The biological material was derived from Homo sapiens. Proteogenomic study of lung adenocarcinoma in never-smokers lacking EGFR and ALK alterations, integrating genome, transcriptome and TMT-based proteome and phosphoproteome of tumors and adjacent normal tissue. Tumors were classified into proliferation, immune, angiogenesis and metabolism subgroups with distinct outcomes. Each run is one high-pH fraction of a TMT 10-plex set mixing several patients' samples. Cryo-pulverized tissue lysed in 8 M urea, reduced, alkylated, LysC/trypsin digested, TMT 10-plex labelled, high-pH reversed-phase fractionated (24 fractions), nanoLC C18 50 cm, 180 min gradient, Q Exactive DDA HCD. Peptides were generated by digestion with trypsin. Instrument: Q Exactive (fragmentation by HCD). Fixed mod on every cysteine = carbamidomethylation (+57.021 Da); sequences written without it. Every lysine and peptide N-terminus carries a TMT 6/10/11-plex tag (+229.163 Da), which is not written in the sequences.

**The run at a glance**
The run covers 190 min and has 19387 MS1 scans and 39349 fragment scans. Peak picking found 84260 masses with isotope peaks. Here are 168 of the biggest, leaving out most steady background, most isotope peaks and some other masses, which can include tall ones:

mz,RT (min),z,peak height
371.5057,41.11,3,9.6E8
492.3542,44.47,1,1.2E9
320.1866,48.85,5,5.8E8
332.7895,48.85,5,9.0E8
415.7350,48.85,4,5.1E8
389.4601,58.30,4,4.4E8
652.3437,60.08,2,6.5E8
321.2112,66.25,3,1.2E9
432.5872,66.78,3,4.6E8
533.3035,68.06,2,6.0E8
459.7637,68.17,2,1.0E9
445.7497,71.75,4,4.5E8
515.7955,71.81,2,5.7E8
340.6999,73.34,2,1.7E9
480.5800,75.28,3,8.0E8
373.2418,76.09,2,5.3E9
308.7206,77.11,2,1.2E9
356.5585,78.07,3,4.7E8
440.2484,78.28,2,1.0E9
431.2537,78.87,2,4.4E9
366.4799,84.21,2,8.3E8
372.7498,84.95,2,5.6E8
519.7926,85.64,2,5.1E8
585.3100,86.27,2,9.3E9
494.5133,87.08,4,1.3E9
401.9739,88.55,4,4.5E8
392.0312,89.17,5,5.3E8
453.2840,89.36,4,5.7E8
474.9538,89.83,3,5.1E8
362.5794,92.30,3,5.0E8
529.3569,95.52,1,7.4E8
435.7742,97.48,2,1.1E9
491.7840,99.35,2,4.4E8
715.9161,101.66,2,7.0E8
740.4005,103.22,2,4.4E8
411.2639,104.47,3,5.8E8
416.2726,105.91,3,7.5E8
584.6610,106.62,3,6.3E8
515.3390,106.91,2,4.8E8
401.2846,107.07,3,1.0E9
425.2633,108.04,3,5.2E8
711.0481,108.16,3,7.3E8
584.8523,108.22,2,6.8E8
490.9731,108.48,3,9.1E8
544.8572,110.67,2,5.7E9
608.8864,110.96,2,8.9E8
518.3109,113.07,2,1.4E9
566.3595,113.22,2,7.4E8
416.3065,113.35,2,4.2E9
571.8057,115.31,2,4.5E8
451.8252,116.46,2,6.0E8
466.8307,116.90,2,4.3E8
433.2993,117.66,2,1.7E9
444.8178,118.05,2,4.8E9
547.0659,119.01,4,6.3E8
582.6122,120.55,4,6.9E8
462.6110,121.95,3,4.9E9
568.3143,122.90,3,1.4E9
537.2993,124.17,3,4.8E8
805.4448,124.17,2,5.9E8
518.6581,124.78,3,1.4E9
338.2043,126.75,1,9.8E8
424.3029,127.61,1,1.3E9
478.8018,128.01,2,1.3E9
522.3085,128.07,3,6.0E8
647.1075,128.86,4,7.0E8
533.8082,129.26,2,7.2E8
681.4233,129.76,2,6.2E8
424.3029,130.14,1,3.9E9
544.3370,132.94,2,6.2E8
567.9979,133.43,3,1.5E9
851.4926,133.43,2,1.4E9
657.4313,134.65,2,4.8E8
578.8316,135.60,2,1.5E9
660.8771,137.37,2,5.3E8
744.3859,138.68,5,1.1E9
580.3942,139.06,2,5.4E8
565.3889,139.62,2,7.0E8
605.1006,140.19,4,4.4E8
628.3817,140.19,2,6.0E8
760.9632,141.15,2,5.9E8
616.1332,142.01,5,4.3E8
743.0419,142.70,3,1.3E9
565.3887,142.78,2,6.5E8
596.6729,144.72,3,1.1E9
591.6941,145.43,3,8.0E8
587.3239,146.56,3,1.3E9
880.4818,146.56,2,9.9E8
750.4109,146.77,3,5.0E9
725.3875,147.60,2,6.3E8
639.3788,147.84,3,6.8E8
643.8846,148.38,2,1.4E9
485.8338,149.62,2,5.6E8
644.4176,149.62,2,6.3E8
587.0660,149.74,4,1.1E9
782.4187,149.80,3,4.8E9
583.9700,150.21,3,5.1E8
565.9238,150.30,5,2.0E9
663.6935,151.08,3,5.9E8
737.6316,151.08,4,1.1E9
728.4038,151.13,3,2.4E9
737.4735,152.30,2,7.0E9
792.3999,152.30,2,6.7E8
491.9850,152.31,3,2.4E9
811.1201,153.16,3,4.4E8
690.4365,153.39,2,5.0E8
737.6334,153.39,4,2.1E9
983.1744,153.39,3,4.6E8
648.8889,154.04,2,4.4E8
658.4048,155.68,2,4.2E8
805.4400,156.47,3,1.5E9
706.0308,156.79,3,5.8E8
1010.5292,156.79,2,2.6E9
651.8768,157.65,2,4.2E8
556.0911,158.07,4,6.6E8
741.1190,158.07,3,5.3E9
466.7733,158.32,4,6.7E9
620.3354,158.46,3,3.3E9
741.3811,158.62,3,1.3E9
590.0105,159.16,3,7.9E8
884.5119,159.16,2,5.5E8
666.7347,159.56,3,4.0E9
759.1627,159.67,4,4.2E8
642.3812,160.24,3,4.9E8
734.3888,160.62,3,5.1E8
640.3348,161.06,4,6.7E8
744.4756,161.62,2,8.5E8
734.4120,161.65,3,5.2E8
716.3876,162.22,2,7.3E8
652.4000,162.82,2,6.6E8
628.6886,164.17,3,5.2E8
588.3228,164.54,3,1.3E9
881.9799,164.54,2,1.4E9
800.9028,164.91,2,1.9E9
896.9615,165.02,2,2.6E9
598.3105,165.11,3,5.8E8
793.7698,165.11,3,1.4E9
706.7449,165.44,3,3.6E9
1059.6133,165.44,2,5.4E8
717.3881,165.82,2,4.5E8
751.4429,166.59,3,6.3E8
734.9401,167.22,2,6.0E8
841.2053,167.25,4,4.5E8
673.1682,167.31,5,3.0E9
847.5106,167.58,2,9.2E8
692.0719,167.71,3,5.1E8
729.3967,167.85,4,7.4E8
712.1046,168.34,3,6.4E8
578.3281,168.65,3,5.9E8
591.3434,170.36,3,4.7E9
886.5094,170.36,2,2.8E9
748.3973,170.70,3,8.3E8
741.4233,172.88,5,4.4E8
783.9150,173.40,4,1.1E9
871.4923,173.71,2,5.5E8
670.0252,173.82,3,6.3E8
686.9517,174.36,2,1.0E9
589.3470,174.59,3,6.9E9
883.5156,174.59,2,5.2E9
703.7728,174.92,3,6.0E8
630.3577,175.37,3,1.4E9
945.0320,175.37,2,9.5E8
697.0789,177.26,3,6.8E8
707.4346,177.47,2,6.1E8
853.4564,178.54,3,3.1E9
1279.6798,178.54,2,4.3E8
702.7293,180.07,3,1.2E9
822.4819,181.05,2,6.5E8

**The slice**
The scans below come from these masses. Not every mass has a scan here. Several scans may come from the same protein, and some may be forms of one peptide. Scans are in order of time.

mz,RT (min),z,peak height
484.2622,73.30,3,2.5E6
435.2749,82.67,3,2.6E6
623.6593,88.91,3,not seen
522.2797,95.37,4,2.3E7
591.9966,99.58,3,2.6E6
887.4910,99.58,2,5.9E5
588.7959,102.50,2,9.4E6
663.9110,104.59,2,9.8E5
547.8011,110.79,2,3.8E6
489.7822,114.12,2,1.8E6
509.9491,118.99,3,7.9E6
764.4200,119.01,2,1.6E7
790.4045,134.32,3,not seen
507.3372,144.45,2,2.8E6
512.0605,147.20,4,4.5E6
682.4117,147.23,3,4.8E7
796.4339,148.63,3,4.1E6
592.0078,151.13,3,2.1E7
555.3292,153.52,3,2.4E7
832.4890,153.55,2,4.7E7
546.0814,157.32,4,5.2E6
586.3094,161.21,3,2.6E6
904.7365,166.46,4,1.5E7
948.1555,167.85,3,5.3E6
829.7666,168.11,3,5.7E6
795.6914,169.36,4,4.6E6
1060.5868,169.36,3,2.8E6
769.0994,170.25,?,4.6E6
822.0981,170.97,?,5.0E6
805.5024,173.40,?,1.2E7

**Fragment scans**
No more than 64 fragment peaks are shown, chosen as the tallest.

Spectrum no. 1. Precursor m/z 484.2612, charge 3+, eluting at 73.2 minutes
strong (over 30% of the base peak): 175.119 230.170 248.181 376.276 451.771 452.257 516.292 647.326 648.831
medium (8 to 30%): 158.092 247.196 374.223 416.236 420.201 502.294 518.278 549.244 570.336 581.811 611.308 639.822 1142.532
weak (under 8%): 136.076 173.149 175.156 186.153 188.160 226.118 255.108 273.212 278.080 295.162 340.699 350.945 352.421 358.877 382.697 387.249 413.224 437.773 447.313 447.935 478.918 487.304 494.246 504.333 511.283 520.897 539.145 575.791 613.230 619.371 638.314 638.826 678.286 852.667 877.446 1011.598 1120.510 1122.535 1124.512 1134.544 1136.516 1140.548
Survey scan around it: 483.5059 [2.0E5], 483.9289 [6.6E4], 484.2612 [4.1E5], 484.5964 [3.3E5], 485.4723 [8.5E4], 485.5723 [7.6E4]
Assignments: 230.17 tag ion, 175.12 y1, 451.77 b4++, 516.29 b5++, 416.24 b2, 420.20 y3, 158.09 y1-NH3, 518.28 y6++, 581.81 b6++, 549.24 y4, 575.79 y7++, 273.21 a1, 638.83 b7++, 387.25 b3++, 678.29 y5
Peptide matches: {"ADKEEMNR": 0.99}

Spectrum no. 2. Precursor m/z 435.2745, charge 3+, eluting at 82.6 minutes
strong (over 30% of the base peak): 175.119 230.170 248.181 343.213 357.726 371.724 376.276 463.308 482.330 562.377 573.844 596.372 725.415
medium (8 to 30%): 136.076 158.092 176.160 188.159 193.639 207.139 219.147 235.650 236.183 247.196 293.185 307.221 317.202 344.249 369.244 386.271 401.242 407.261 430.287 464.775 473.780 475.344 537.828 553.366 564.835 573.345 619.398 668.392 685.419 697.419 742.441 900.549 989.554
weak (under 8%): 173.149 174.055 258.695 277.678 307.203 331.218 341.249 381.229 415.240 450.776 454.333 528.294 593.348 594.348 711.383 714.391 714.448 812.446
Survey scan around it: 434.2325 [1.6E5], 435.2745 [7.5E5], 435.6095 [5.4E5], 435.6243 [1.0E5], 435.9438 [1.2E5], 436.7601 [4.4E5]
Assignments: 230.17 tag ion, 463.31 y2, 376.28 y1, 482.33 b2-NH3, 371.72 b4++, 725.42 b4-NH3, 596.37 b3-NH3, 562.38 y3, 193.64 b1++, 742.44 b4, 386.27 b1, 464.78 b6++, 714.45 a4, 307.20 b3++, 450.78 y6-H2O++
Peptide matches: {"RLNEVSK": 0.99}

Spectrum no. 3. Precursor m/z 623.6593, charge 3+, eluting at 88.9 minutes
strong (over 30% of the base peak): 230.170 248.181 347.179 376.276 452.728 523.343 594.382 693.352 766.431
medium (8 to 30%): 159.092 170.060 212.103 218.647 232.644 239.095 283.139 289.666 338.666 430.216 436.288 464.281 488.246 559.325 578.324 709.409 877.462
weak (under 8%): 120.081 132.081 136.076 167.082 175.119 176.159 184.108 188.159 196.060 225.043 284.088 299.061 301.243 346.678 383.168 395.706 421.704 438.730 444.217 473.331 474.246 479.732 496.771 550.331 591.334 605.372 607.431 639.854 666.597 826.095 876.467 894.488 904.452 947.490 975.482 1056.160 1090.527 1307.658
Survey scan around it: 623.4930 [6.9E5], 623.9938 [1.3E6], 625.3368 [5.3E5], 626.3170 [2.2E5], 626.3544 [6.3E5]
Assignments: 693.35 b4, 347.18 b4++, 230.17 tag ion, 376.28 y1, 594.38 y3, 766.43 y5, 523.34 y2, 452.73 b6++, 488.25 b7++, 464.28 b2, 212.10 PN internal, 578.32 b3, 283.14 PNA internal, 877.46 y6-NH3, 289.67 b3++, 436.29 a2, 232.64 b2++, 709.41 y4, 338.67 b4-NH3++, 184.11 PN-CO internal, 975.48 b7, 120.08 F immonium, 479.73 b7-NH3++, 395.71 b5++, 904.45 b6, 894.49 y6, 947.49 a7, 550.33 a3, 444.22 b6-NH3++
Peptide matches: {"PHNDPNAQGDAFK": 0.99}

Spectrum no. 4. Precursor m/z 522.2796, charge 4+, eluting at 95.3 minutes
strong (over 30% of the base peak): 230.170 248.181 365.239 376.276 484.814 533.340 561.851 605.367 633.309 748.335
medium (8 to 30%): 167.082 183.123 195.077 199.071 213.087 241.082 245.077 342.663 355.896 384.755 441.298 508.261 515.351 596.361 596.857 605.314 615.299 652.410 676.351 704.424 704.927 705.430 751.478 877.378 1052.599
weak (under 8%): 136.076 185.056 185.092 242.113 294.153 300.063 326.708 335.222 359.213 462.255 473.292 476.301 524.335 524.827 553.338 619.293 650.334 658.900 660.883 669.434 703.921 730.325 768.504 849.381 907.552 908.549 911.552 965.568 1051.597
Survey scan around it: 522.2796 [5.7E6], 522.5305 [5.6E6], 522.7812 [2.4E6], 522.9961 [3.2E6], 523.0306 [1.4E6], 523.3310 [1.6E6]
Assignments: 748.34 b4, 533.34 y7++, 605.37 y9++, 561.85 y8++, 484.81 y6++, 230.17 tag ion, 633.31 b3, 376.28 y1, 384.76 y4++, 877.38 b5, 441.30 y5++, 652.41 y3-NH3, 605.31 a3, 355.90 y7+++, 615.30 b3-H2O, 245.08 DE internal, 751.48 y4-NH3, 596.86 y9-NH3++, 596.36 y9-H2O++, 515.35 y2-NH3, 167.08 PS-H2O internal, 660.88 y10-H2O++, 326.71 y3-NH3++, 849.38 a5, 524.83 y7-NH3++, 553.34 y8-NH3++, 335.22 y3++, 136.08 Y immonium, 185.09 PS internal, 242.11 SGP internal, 730.33 b4-H2O, 768.50 y4, 524.34 y7-H2O++, 476.30 y6-NH3++, 669.43 y3
Peptide matches: {"Q[-17.0265]EYDESGPSIVHRK": 0.70, "something unlisted": 0.30}

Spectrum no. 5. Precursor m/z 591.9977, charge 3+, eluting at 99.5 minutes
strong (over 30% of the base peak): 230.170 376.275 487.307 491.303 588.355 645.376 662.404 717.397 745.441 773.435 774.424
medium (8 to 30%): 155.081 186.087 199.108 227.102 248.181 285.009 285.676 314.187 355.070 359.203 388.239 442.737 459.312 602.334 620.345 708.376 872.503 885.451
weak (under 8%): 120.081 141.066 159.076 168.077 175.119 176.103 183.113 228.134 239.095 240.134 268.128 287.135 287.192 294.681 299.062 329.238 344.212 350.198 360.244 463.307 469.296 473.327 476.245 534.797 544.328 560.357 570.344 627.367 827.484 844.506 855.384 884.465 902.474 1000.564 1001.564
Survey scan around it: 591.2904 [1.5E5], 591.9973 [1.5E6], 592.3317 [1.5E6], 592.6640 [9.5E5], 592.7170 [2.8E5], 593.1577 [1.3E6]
Assignments: 773.44 b6, 376.28 y1, 774.42 y5, 230.17 tag ion, 487.31 b3, 588.36 b4, 491.30 y2, 717.40 y4, 645.38 b5, 745.44 a6, 620.35 y3, 388.24 b2, 186.09 GQ internal, 872.50 b7, 359.20 y4++, 885.45 y6-NH3, 459.31 a3, 602.33 y3-H2O, 442.74 y6-H2O++, 155.08 GP internal, 227.10 PE internal, 199.11 PE-CO internal, 844.51 a7, 350.20 y4-H2O++, 287.14 TGQ internal, 159.08 TG internal, 228.13 QV internal, 287.19 b1, 1001.56 b8 13C, 1000.56 b8, 570.34 b4-H2O, 360.24 a2, 560.36 a4, 627.37 b5-H2O, 902.47 y6, 469.30 b3-H2O, 884.47 y6-H2O, 141.07 TG-H2O internal
Peptide matches: {"GTVTGQVQGPEDK": 0.99}

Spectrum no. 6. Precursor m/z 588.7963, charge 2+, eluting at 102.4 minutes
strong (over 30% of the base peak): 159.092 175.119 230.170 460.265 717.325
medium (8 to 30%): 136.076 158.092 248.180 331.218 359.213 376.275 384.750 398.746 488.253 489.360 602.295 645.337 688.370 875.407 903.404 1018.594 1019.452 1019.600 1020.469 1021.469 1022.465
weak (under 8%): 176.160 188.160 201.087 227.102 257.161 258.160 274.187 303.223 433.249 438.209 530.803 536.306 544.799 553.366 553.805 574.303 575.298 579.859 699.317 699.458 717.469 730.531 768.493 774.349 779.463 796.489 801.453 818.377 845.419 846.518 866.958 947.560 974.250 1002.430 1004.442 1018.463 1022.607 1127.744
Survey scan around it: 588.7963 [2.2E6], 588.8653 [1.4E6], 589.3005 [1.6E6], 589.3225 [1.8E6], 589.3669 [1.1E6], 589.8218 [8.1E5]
Assignments: 717.33 b4, 460.27 y3, 175.12 y1, 230.17 tag ion, 159.09 W immonium, 331.22 a1, 488.25 b2, 158.09 y1-NH3, 903.40 b5, 602.30 b3, 359.21 b1, 875.41 a5, 274.19 y2, 818.38 y6, 257.16 y2-NH3, 575.30 y4, 574.30 a3, 699.32 b4-H2O
Peptide matches: {"EENDWVR": 0.99}

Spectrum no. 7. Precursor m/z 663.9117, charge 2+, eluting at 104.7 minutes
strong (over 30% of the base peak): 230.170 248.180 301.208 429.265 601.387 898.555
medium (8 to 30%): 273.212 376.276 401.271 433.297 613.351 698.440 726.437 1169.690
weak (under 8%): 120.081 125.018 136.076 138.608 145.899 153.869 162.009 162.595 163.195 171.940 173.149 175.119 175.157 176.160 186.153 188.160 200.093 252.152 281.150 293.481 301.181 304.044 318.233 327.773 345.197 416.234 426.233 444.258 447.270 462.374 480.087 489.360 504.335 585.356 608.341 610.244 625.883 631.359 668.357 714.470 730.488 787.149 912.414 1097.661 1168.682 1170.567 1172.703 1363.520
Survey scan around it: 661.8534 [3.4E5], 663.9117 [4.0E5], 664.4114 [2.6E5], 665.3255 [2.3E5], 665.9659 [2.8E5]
Assignments: 230.17 tag ion, 601.39 y4, 301.21 b1, 429.27 b2, 898.56 y7, 376.28 y1, 726.44 b5, 613.35 b4, 273.21 a1, 401.27 a2, 433.30 y2, 698.44 a5, 714.47 y5, 504.34 y3, 426.23 QPSL internal, 585.36 a4
Peptide matches: {"AQPSLPAGK": 0.99}

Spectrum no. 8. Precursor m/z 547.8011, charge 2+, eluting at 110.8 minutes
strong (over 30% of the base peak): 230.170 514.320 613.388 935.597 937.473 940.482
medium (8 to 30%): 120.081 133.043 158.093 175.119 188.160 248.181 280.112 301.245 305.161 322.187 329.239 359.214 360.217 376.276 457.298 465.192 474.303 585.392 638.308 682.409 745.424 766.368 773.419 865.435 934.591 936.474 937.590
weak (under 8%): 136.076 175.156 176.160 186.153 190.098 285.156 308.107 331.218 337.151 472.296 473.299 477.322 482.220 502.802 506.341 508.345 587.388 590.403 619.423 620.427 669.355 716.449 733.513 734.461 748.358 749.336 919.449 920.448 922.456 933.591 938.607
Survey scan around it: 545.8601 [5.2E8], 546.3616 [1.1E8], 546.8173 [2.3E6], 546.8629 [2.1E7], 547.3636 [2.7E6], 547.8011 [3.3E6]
Assignments: 230.17 tag ion, 514.32 b3, 613.39 b4, 175.12 y1, 120.08 F immonium, 766.37 y6, 329.24 b1, 585.39 a4, 301.25 a1, 133.04 C(cam) immonium, 457.30 b2, 773.42 b5, 465.19 y3-NH3, 158.09 y1-NH3, 305.16 y2-NH3, 638.31 y5, 322.19 y2, 745.42 a5, 749.34 y6-NH3, 285.16 QGV internal, 482.22 y3
Peptide matches: {"VQGVCFR": 0.99}

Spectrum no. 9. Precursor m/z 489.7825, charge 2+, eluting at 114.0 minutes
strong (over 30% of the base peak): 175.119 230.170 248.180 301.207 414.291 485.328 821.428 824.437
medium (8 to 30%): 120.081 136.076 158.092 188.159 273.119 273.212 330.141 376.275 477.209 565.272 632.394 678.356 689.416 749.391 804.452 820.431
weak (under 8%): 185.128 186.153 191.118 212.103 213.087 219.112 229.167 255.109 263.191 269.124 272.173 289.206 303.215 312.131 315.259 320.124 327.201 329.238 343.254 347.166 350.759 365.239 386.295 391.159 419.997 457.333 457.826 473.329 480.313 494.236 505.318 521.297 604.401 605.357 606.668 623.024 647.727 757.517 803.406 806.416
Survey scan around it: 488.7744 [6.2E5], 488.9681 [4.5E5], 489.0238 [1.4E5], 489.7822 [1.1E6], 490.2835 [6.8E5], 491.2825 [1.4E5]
Assignments: 230.17 tag ion, 175.12 y1, 485.33 b3, 301.21 b1, 414.29 b2, 120.08 F immonium, 158.09 y1-NH3, 273.21 a1, 632.39 b4, 330.14 y3-NH3, 689.42 b5, 565.27 y5, 678.36 y6, 477.21 y4-NH3, 273.12 y2-NH3, 494.24 y4, 386.30 a2, 604.40 a4, 185.13 LA internal, 320.12 FGD internal, 391.16 AFGD internal, 457.33 a3, 191.12 AF-CO internal, 347.17 y3, 219.11 AF internal
Peptide matches: {"ALAFGDR": 0.99}

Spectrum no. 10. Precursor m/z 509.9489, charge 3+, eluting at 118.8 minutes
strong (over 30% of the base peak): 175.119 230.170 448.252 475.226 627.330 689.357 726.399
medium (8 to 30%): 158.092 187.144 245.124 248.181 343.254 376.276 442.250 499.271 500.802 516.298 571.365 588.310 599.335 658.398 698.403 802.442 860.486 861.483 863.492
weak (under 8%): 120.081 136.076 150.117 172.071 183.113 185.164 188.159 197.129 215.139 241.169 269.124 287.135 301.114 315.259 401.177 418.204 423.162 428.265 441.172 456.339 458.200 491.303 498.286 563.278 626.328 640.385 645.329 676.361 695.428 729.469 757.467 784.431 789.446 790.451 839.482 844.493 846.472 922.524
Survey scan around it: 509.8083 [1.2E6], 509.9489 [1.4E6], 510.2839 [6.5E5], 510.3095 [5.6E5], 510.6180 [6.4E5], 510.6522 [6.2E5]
Assignments: 627.33 b4, 689.36 y6, 230.17 tag ion, 175.12 y1, 475.23 y4, 726.40 b5, 599.34 a4, 442.25 b2, 588.31 y5, 698.40 a5, 187.14 IT-CO internal, 499.27 b3, 158.09 y1-NH3, 802.44 y7, 458.20 y4-NH3, 215.14 IT internal, 287.14 y2-NH3, 922.52 b7-H2O, 197.13 IT-H2O internal, 418.20 y3, 401.18 y3-NH3, 839.48 b6, 172.07 GN internal, 301.11 DGQ internal, 784.43 y7-H2O
Peptide matches: {"PDGQVITIGNER": 0.99}

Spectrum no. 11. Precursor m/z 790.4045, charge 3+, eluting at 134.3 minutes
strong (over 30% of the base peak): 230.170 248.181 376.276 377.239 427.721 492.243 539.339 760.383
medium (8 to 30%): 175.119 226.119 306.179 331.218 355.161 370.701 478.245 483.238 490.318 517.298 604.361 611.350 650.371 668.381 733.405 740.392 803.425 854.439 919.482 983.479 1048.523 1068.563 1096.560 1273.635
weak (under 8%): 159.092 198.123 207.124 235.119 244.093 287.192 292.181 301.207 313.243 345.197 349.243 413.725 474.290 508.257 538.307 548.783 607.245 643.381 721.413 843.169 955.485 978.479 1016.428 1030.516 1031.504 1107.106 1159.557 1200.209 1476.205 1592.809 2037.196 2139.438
Assignments: 230.17 tag ion, 492.24 b6++, 376.28 y1, 427.72 b5++, 377.24 b1, 733.41 y4, 355.16 PQE internal, 919.48 y5, 226.12 PQ internal, 604.36 y3, 611.35 b3, 1096.56 b7, 983.48 b6, 740.39 b4, 370.70 b4++, 306.18 b3++, 854.44 b5, 1048.52 y6, 1068.56 a7, 1273.64 y8, 483.24 b6-H2O++, 490.32 y2, 1159.56 y7-NH3, 955.49 a6, 198.12 PQ-CO internal, 474.29 b2, 1031.50 y6-NH3, 159.09 W immonium, 548.78 b7++, 1030.52 y6-H2O, 607.25 PHENE internal, 235.12 PH internal, 207.12 PH-CO internal, 349.24 a1, 244.09 EN internal
Peptide matches: {"FPHENELPQEWENNK": 0.99}

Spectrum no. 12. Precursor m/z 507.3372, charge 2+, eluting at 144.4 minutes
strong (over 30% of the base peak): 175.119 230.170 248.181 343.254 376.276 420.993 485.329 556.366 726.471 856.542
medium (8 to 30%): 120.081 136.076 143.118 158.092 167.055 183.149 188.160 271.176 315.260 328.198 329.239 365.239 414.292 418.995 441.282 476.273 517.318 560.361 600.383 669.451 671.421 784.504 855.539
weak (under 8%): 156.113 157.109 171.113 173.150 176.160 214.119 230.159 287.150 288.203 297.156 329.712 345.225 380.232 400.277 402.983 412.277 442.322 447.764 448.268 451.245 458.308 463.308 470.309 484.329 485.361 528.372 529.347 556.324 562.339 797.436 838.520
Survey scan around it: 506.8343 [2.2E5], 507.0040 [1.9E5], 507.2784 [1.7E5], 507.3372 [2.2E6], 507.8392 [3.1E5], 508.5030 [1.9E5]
Assignments: 230.17 tag ion, 556.37 b4, 175.12 y1, 726.47 b6, 343.25 b1, 485.33 b3, 671.42 y7, 414.29 b2, 158.09 y1-NH3, 669.45 b5, 315.26 a1, 328.20 y3-NH3, 271.18 y2-NH3, 441.28 y4-NH3, 600.38 y6, 214.12 AAA internal, 528.37 a4, 529.35 y5, 288.20 y2, 458.31 y4, 157.11 y1-H2O, 345.23 y3
Peptide matches: {"LAAALGIR": 0.50, "IAAALGLR": 0.50}
I/L variants: identical fragment masses.

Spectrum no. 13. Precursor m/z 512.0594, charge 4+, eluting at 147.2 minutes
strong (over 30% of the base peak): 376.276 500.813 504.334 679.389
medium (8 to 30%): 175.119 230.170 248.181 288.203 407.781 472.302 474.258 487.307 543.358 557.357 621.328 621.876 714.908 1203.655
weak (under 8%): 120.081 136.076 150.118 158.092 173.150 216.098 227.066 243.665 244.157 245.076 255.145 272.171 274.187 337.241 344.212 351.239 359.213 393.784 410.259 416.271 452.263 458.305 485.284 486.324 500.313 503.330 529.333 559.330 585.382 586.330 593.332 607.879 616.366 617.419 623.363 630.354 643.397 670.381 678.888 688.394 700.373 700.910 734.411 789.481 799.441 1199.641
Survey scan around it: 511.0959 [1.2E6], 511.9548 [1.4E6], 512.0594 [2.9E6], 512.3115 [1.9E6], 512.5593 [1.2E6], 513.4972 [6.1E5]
Assignments: 679.39 b8++, 504.33 y2, 376.28 y1, 500.81 b5++, 472.30 b4++, 230.17 tag ion, 487.31 y2-NH3, 557.36 b6++, 621.88 b7++, 714.91 b9++, 407.78 b3++, 244.16 y2-NH3++, 617.42 y3, 351.24 b2++, 486.32 y2-H2O, 670.38 b8-H2O++, 227.07 ED-H2O internal, 344.21 b1, 245.08 ED internal
Peptide matches: {"NKLEGLEDALQK": 0.99}

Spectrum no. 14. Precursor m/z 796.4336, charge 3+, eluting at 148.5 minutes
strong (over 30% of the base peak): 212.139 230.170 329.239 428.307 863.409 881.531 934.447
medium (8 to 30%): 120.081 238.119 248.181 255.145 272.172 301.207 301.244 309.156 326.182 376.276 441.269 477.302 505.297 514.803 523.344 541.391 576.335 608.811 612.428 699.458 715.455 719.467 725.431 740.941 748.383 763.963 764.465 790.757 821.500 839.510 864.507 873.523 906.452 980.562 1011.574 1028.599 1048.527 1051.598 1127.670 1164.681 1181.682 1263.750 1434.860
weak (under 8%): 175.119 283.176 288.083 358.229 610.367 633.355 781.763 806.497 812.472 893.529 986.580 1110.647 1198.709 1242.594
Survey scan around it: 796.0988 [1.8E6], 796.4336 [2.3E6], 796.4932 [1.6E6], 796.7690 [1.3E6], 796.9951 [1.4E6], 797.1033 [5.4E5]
Assignments: 863.41 b7, 934.45 b8, 230.17 tag ion, 881.53 y8, 864.51 y8-NH3, 255.15 y2-NH3, 748.38 b6, 441.27 y8++, 505.30 b3, 576.34 b4, 1028.60 y9, 1011.57 y9-NH3, 272.17 y2, 120.08 F immonium, 514.80 y9++, 301.21 b1, 477.30 a3, 906.45 a8, 1181.68 y11-NH3, 1127.67 y10, 633.36 b5, 1198.71 y11, 358.23 b2, 1110.65 y10-NH3, 610.37 PSIVGR internal, 175.12 y1, 288.08 GDD internal
Peptide matches: {"AGFAGDDAPRAVFPSIVGRPR at M+2": 0.90}

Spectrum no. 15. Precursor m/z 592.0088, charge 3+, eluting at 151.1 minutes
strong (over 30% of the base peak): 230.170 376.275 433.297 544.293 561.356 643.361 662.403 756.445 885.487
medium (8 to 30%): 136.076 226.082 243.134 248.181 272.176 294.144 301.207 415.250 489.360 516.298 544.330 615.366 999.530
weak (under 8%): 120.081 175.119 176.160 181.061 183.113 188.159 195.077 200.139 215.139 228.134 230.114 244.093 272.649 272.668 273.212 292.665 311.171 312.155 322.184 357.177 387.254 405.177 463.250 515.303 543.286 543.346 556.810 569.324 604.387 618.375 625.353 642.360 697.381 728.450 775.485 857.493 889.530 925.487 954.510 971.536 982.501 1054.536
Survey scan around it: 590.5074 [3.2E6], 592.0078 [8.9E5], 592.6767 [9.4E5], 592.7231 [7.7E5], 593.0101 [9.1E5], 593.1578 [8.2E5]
Assignments: 433.30 y2, 643.36 b4, 544.29 b3, 756.45 b5, 561.36 y3, 662.40 y4, 230.17 tag ion, 885.49 b6, 376.28 y1, 999.53 b7, 544.33 y3-NH3, 516.30 a3, 615.37 a4, 415.25 b2, 226.08 NE-H2O internal, 243.13 LE internal, 301.21 b1, 244.09 NE internal, 543.35 y3-H2O, 857.49 a6, 971.54 a7, 215.14 LT internal, 357.18 LEN internal, 200.14 NL-CO internal, 228.13 NL internal, 775.49 y5, 728.45 a5, 273.21 a1, 272.67 y3-NH3++, 230.11 TQ internal, 982.50 b7-NH3, 387.25 a2, 625.35 b4-H2O, 889.53 y6
Peptide matches: {"ANEVLENLTQGK": 0.99}

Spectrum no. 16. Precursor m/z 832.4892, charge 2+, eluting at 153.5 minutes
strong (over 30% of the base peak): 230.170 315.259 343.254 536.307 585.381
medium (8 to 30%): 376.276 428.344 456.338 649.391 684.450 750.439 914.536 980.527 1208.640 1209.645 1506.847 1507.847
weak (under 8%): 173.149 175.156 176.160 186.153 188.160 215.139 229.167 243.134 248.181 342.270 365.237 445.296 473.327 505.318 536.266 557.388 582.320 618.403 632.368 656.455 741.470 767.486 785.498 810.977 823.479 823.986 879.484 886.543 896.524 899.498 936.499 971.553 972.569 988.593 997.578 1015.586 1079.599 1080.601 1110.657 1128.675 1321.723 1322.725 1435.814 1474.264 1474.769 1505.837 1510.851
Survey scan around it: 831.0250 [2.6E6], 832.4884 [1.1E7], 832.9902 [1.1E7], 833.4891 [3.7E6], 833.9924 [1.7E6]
Assignments: 230.17 tag ion, 343.25 b1, 585.38 b3, 536.31 y2, 315.26 a1, 456.34 b2, 376.28 y1, 684.45 b4, 750.44 y4, 980.53 y6, 649.39 y3, 1209.65 y8 13C, 914.54 b6, 1208.64 y8, 428.34 a2, 1080.60 y7 13C, 879.48 y5, 1322.73 y9 13C, 1079.60 y7, 1015.59 b7, 785.50 b5, 1321.72 y9, 997.58 b7-H2O, 557.39 a3, 656.46 a4, 767.49 b5-H2O, 1110.66 b8-H2O, 896.52 b6-H2O, 215.14 TI internal, 1128.68 b8, 823.99 parent-H2O++ 13C, 243.13 IE internal, 632.37 y3-NH3, 886.54 a6, 823.48 parent-H2O++
Peptide matches: {"LIEVTETICK": 0.99}

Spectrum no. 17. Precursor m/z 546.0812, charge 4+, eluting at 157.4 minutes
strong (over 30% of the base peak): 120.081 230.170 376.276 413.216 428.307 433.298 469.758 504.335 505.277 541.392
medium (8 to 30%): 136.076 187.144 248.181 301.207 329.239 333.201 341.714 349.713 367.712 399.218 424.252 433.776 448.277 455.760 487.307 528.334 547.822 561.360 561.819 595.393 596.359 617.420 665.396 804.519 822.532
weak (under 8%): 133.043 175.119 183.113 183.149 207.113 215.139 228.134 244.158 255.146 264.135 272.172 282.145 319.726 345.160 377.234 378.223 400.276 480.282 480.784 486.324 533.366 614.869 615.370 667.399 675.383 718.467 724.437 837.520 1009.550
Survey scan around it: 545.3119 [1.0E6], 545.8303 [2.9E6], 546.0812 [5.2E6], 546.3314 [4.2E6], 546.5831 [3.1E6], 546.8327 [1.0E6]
Assignments: 505.28 b7++, 469.76 b6++, 413.22 b5++, 376.28 y1, 504.34 y2, 230.17 tag ion, 617.42 y3, 561.82 b8++, 528.33 b3, 333.20 b4++, 665.40 b4, 487.31 y2-NH3, 187.14 LT-CO internal, 301.21 b1, 718.47 y4, 400.28 b2, 244.16 y2-NH3++, 345.16 CLA internal, 133.04 C(cam) immonium, 1009.55 b7, 215.14 LT internal, 675.38 b10++, 228.13 VQ internal, 486.32 y2-H2O
Peptide matches: {"AVQHCLALLNLTLQK at M+1": 0.99}

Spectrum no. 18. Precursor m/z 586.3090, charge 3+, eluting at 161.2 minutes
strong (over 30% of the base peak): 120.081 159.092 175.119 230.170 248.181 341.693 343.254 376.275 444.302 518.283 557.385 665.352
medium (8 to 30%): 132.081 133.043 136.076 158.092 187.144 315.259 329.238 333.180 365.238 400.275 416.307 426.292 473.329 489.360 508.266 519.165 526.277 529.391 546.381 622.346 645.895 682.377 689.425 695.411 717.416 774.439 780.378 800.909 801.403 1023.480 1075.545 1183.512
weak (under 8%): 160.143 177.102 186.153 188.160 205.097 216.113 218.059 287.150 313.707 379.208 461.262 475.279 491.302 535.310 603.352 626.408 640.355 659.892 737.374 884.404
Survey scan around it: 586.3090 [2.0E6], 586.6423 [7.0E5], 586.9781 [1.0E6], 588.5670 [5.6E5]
Assignments: 230.17 tag ion, 341.69 y5++, 444.30 b2, 120.08 F immonium, 159.09 W immonium, 175.12 y1, 343.25 b1, 557.39 b3, 518.28 y4-NH3, 665.35 y5-NH3, 774.44 b5, 315.26 a1, 717.42 b4, 780.38 y6-NH3, 133.04 C(cam) immonium, 682.38 y5, 1075.55 b7, 529.39 a3, 426.29 b2-H2O, 333.18 y5-NH3++, 1023.48 y8-NH3, 1183.51 y9-NH3, 416.31 a2, 508.27 FGFR internal, 689.43 a4, 519.17 CGWD internal, 158.09 y1-NH3, 177.10 FG-CO internal, 218.06 CG internal, 461.26 y3-NH3, 535.31 y4, 205.10 FG internal
Peptide matches: {"LTICGWDFGFRR": 0.99}

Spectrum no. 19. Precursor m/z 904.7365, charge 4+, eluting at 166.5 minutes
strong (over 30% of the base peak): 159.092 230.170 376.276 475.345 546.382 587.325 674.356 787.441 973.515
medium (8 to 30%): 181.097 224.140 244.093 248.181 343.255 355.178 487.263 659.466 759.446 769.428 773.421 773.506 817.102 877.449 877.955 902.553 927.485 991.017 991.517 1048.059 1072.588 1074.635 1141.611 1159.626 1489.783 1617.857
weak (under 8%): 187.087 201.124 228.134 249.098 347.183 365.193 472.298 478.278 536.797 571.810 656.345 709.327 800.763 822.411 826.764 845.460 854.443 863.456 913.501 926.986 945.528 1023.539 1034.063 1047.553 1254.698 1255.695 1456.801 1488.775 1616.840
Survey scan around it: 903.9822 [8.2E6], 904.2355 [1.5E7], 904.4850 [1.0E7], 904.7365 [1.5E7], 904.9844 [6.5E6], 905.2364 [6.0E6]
Assignments: 546.38 y3, 787.44 b5, 376.28 y1, 475.35 y2, 159.09 W immonium, 973.52 b6, 230.17 tag ion, 587.33 b3, 674.36 b4, 991.52 b15++ 13C, 1072.59 b7, 659.47 y4, 773.51 y5, 991.02 b15++, 927.49 b14++ 13C, 759.45 a5, 877.96 b13++ 13C, 1048.06 b16++ 13C, 1074.64 y8, 877.45 b13++, 1159.63 b8, 1141.61 b8-H2O, 1489.78 b11 13C, 902.55 y6, 343.26 b1, 1617.86 b12 13C, 769.43 b5-H2O, 244.09 DQ internal, 228.13 VQ internal, 1488.78 b11, 1616.84 b12, 1047.55 b16++, 945.53 a6, 926.99 b14++, 472.30 b2, 1456.80 y12-CH4SO, 365.19 QHV internal, 201.12 SL internal, 1255.70 b9-H2O 13C, 656.35 b4-H2O, 1254.70 b9-H2O, 478.28 HVQL internal
Peptide matches: {"LEDSLWVSLTDQHVQLPMAM[+15.9949]TAENLAVK at M+2": 0.50, "LEDSLWVSLTDQHVQLPM[+15.9949]AMTAENLAVK at M+2": 0.40, "LEDSLWVSLTDQHVQLP[+15.9949]MAMTAENLAVK at M+2": 0.05}
Too few site-determining ions to place the modification firmly.

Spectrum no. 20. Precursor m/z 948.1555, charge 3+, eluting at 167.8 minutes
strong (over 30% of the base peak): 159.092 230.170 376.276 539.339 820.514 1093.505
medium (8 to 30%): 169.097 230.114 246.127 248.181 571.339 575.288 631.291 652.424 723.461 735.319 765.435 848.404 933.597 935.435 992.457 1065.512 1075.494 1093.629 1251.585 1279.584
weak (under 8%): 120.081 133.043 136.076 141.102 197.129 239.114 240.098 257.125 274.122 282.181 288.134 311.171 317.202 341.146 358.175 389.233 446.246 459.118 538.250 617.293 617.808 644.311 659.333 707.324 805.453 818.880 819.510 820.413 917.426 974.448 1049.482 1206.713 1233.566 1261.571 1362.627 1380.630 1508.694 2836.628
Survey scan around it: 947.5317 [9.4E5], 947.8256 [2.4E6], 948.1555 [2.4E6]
Assignments: 820.51 y5, 539.34 y2, 376.28 y1, 230.17 tag ion, 1093.51 b8, 159.09 W immonium, 848.40 b5, 652.42 y3, 735.32 b4, 1093.63 y7, 935.44 b6, 1075.49 b8-H2O, 992.46 b7, 169.10 PA internal, 723.46 y4, 575.29 b3, 1279.58 b9, 230.11 TQ internal, 1065.51 a8, 1251.59 a9, 933.60 y6, 246.13 CL-CO internal, 446.25 b2, 1380.63 b10, 282.18 LPA internal, 1206.71 y8, 257.13 QQ internal, 820.41 a5, 274.12 CL internal, 358.18 TQQ internal, 141.10 PA-CO internal, 707.32 a4, 1261.57 b9-H2O, 1508.69 b11, 317.20 b1, 288.13 TW internal, 1362.63 b10-H2O, 133.04 C(cam) immonium, 136.08 Y immonium, 917.43 b6-H2O, 974.45 b7-H2O
Peptide matches: {"SEECLSGTWTQQICLPAIYK": 0.99}

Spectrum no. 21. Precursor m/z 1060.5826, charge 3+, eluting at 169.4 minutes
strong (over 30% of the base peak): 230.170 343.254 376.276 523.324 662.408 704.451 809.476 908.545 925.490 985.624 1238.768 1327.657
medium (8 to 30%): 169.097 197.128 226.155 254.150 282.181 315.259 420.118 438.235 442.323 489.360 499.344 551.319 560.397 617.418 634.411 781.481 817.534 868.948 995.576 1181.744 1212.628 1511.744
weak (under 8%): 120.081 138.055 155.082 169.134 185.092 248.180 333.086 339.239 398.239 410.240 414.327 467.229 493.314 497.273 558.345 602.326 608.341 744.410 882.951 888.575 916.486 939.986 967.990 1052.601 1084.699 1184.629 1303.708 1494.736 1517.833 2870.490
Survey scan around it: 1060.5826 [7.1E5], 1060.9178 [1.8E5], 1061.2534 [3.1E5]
Assignments: 985.62 y8, 230.17 tag ion, 1327.66 b10, 1238.77 y11, 704.45 y5, 809.48 b5, 343.25 b1, 376.28 y1, 662.41 b4, 908.55 b6, 442.32 b2, 489.36 y2, 617.42 y4, 315.26 a1, 499.34 b3, 817.53 y6, 995.58 b7, 169.10 PA internal, 634.41 a4, 254.15 GPV internal, 1181.74 y10, 420.12 SGCD internal, 560.40 y3, 1511.74 b12, 781.48 a5, 197.13 PV internal, 282.18 PAI internal, 1212.63 b9, 888.58 y7, 493.31 y8++, 1052.60 b8, 169.13 PV-CO internal, 1084.70 y9, 497.27 PAISGA internal, 185.09 PS internal, 1184.63 a9, 120.08 F immonium, 414.33 a2, 467.23 VGYF internal, 155.08 GP internal, 333.09 GCD internal
Peptide matches: {"IVGYFVSGCDPSIM[+15.9949]GIGPVPAISGALK": 0.99}

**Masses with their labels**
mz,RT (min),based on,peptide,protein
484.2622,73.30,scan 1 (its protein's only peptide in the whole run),ADKEEMNR,ATP6V1C1 (rests on one peptide)
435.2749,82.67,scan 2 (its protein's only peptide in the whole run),RLNEVSK,VPS50 (rests on one peptide)
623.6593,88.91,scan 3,PHNDPNAQGDAFK,SNRNP70
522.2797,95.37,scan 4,Q[-17.0265]EYDESGPSIVHRK (uncertain),"ACTB (or a close relative), if the peptide is right"
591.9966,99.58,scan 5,GTVTGQVQGPEDK,ACYP2
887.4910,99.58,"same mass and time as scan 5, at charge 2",GTVTGQVQGPEDK,ACYP2
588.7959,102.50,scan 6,EENDWVR,CNPY3
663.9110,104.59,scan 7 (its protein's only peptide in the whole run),AQPSLPAGK,PSD4 (rests on one peptide)
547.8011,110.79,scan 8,VQGVCFR,ACYP2
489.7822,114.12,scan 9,ALAFGDR,ACSF3
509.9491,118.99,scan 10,PDGQVITIGNER,ACTB (or a close relative)
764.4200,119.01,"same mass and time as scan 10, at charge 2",PDGQVITIGNER,ACTB (or a close relative)
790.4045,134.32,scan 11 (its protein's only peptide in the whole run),FPHENELPQEWENNK,CPXM1 (rests on one peptide)
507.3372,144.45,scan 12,LAAALGIR (I or L uncertain),F5 (or a close relative)
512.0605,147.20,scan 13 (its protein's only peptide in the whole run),NKLEGLEDALQK,"KRT6A (or a close relative), a contaminant (rests on one peptide)"
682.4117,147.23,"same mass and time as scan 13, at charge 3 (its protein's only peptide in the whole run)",NKLEGLEDALQK,"KRT6A (or a close relative), a contaminant (rests on one peptide)"
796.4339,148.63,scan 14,AGFAGDDAPRAVFPSIVGRPR at M+2,ACTB (or a close relative)
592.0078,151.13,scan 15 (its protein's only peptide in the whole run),ANEVLENLTQGK,TRAPPC11 (rests on one peptide)
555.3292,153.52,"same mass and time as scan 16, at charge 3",LIEVTETICK,CNPY3
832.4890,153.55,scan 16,LIEVTETICK,CNPY3
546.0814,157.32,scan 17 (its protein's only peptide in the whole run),AVQHCLALLNLTLQK at M+1,NUP205 (rests on one peptide)
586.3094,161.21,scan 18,LTICGWDFGFRR,MET
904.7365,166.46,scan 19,LEDSLWVSLTDQHVQLPMAM[+15.9949]TAENLAVK at M+2 (site uncertain),ACAA2
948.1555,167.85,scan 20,SEECLSGTWTQQICLPAIYK,MET
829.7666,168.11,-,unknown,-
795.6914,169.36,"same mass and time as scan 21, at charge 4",IVGYFVSGCDPSIM[+15.9949]GIGPVPAISGALK,ACAA2
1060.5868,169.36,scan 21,IVGYFVSGCDPSIM[+15.9949]GIGPVPAISGALK,ACAA2
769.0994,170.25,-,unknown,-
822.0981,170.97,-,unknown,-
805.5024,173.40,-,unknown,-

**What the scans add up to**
- Scans 5 and 8: 2 peptides of Acylphosphatase-2 (ACYP2, P14621). These scans cover residues 18-24 and 46-58 of its 99 residues.
- Scans 6 and 16: 2 peptides of Protein canopy homolog 3 (CNPY3, Q9BT09). These scans cover residues 38-44 and 96-105 of its 278 residues.
- Scans 10 and 14: 2 peptides of Actin, cytoplasmic 1 (ACTB, P60709). These scans cover residues 19-39 and 243-254 of its 375 residues. Each could also come from a close relative. Scan 4 may belong here too.
- Scans 18 and 20: 2 peptides of Hepatocyte growth factor receptor (MET, P08581). These scans cover residues 548-567 and 581-592 of its 1390 residues.
- Scans 19 and 21: 2 peptides of 3-ketoacyl-CoA thiolase, mitochondrial (ACAA2, P42765). These scans cover residues 144-171 and 279-305 of its 397 residues.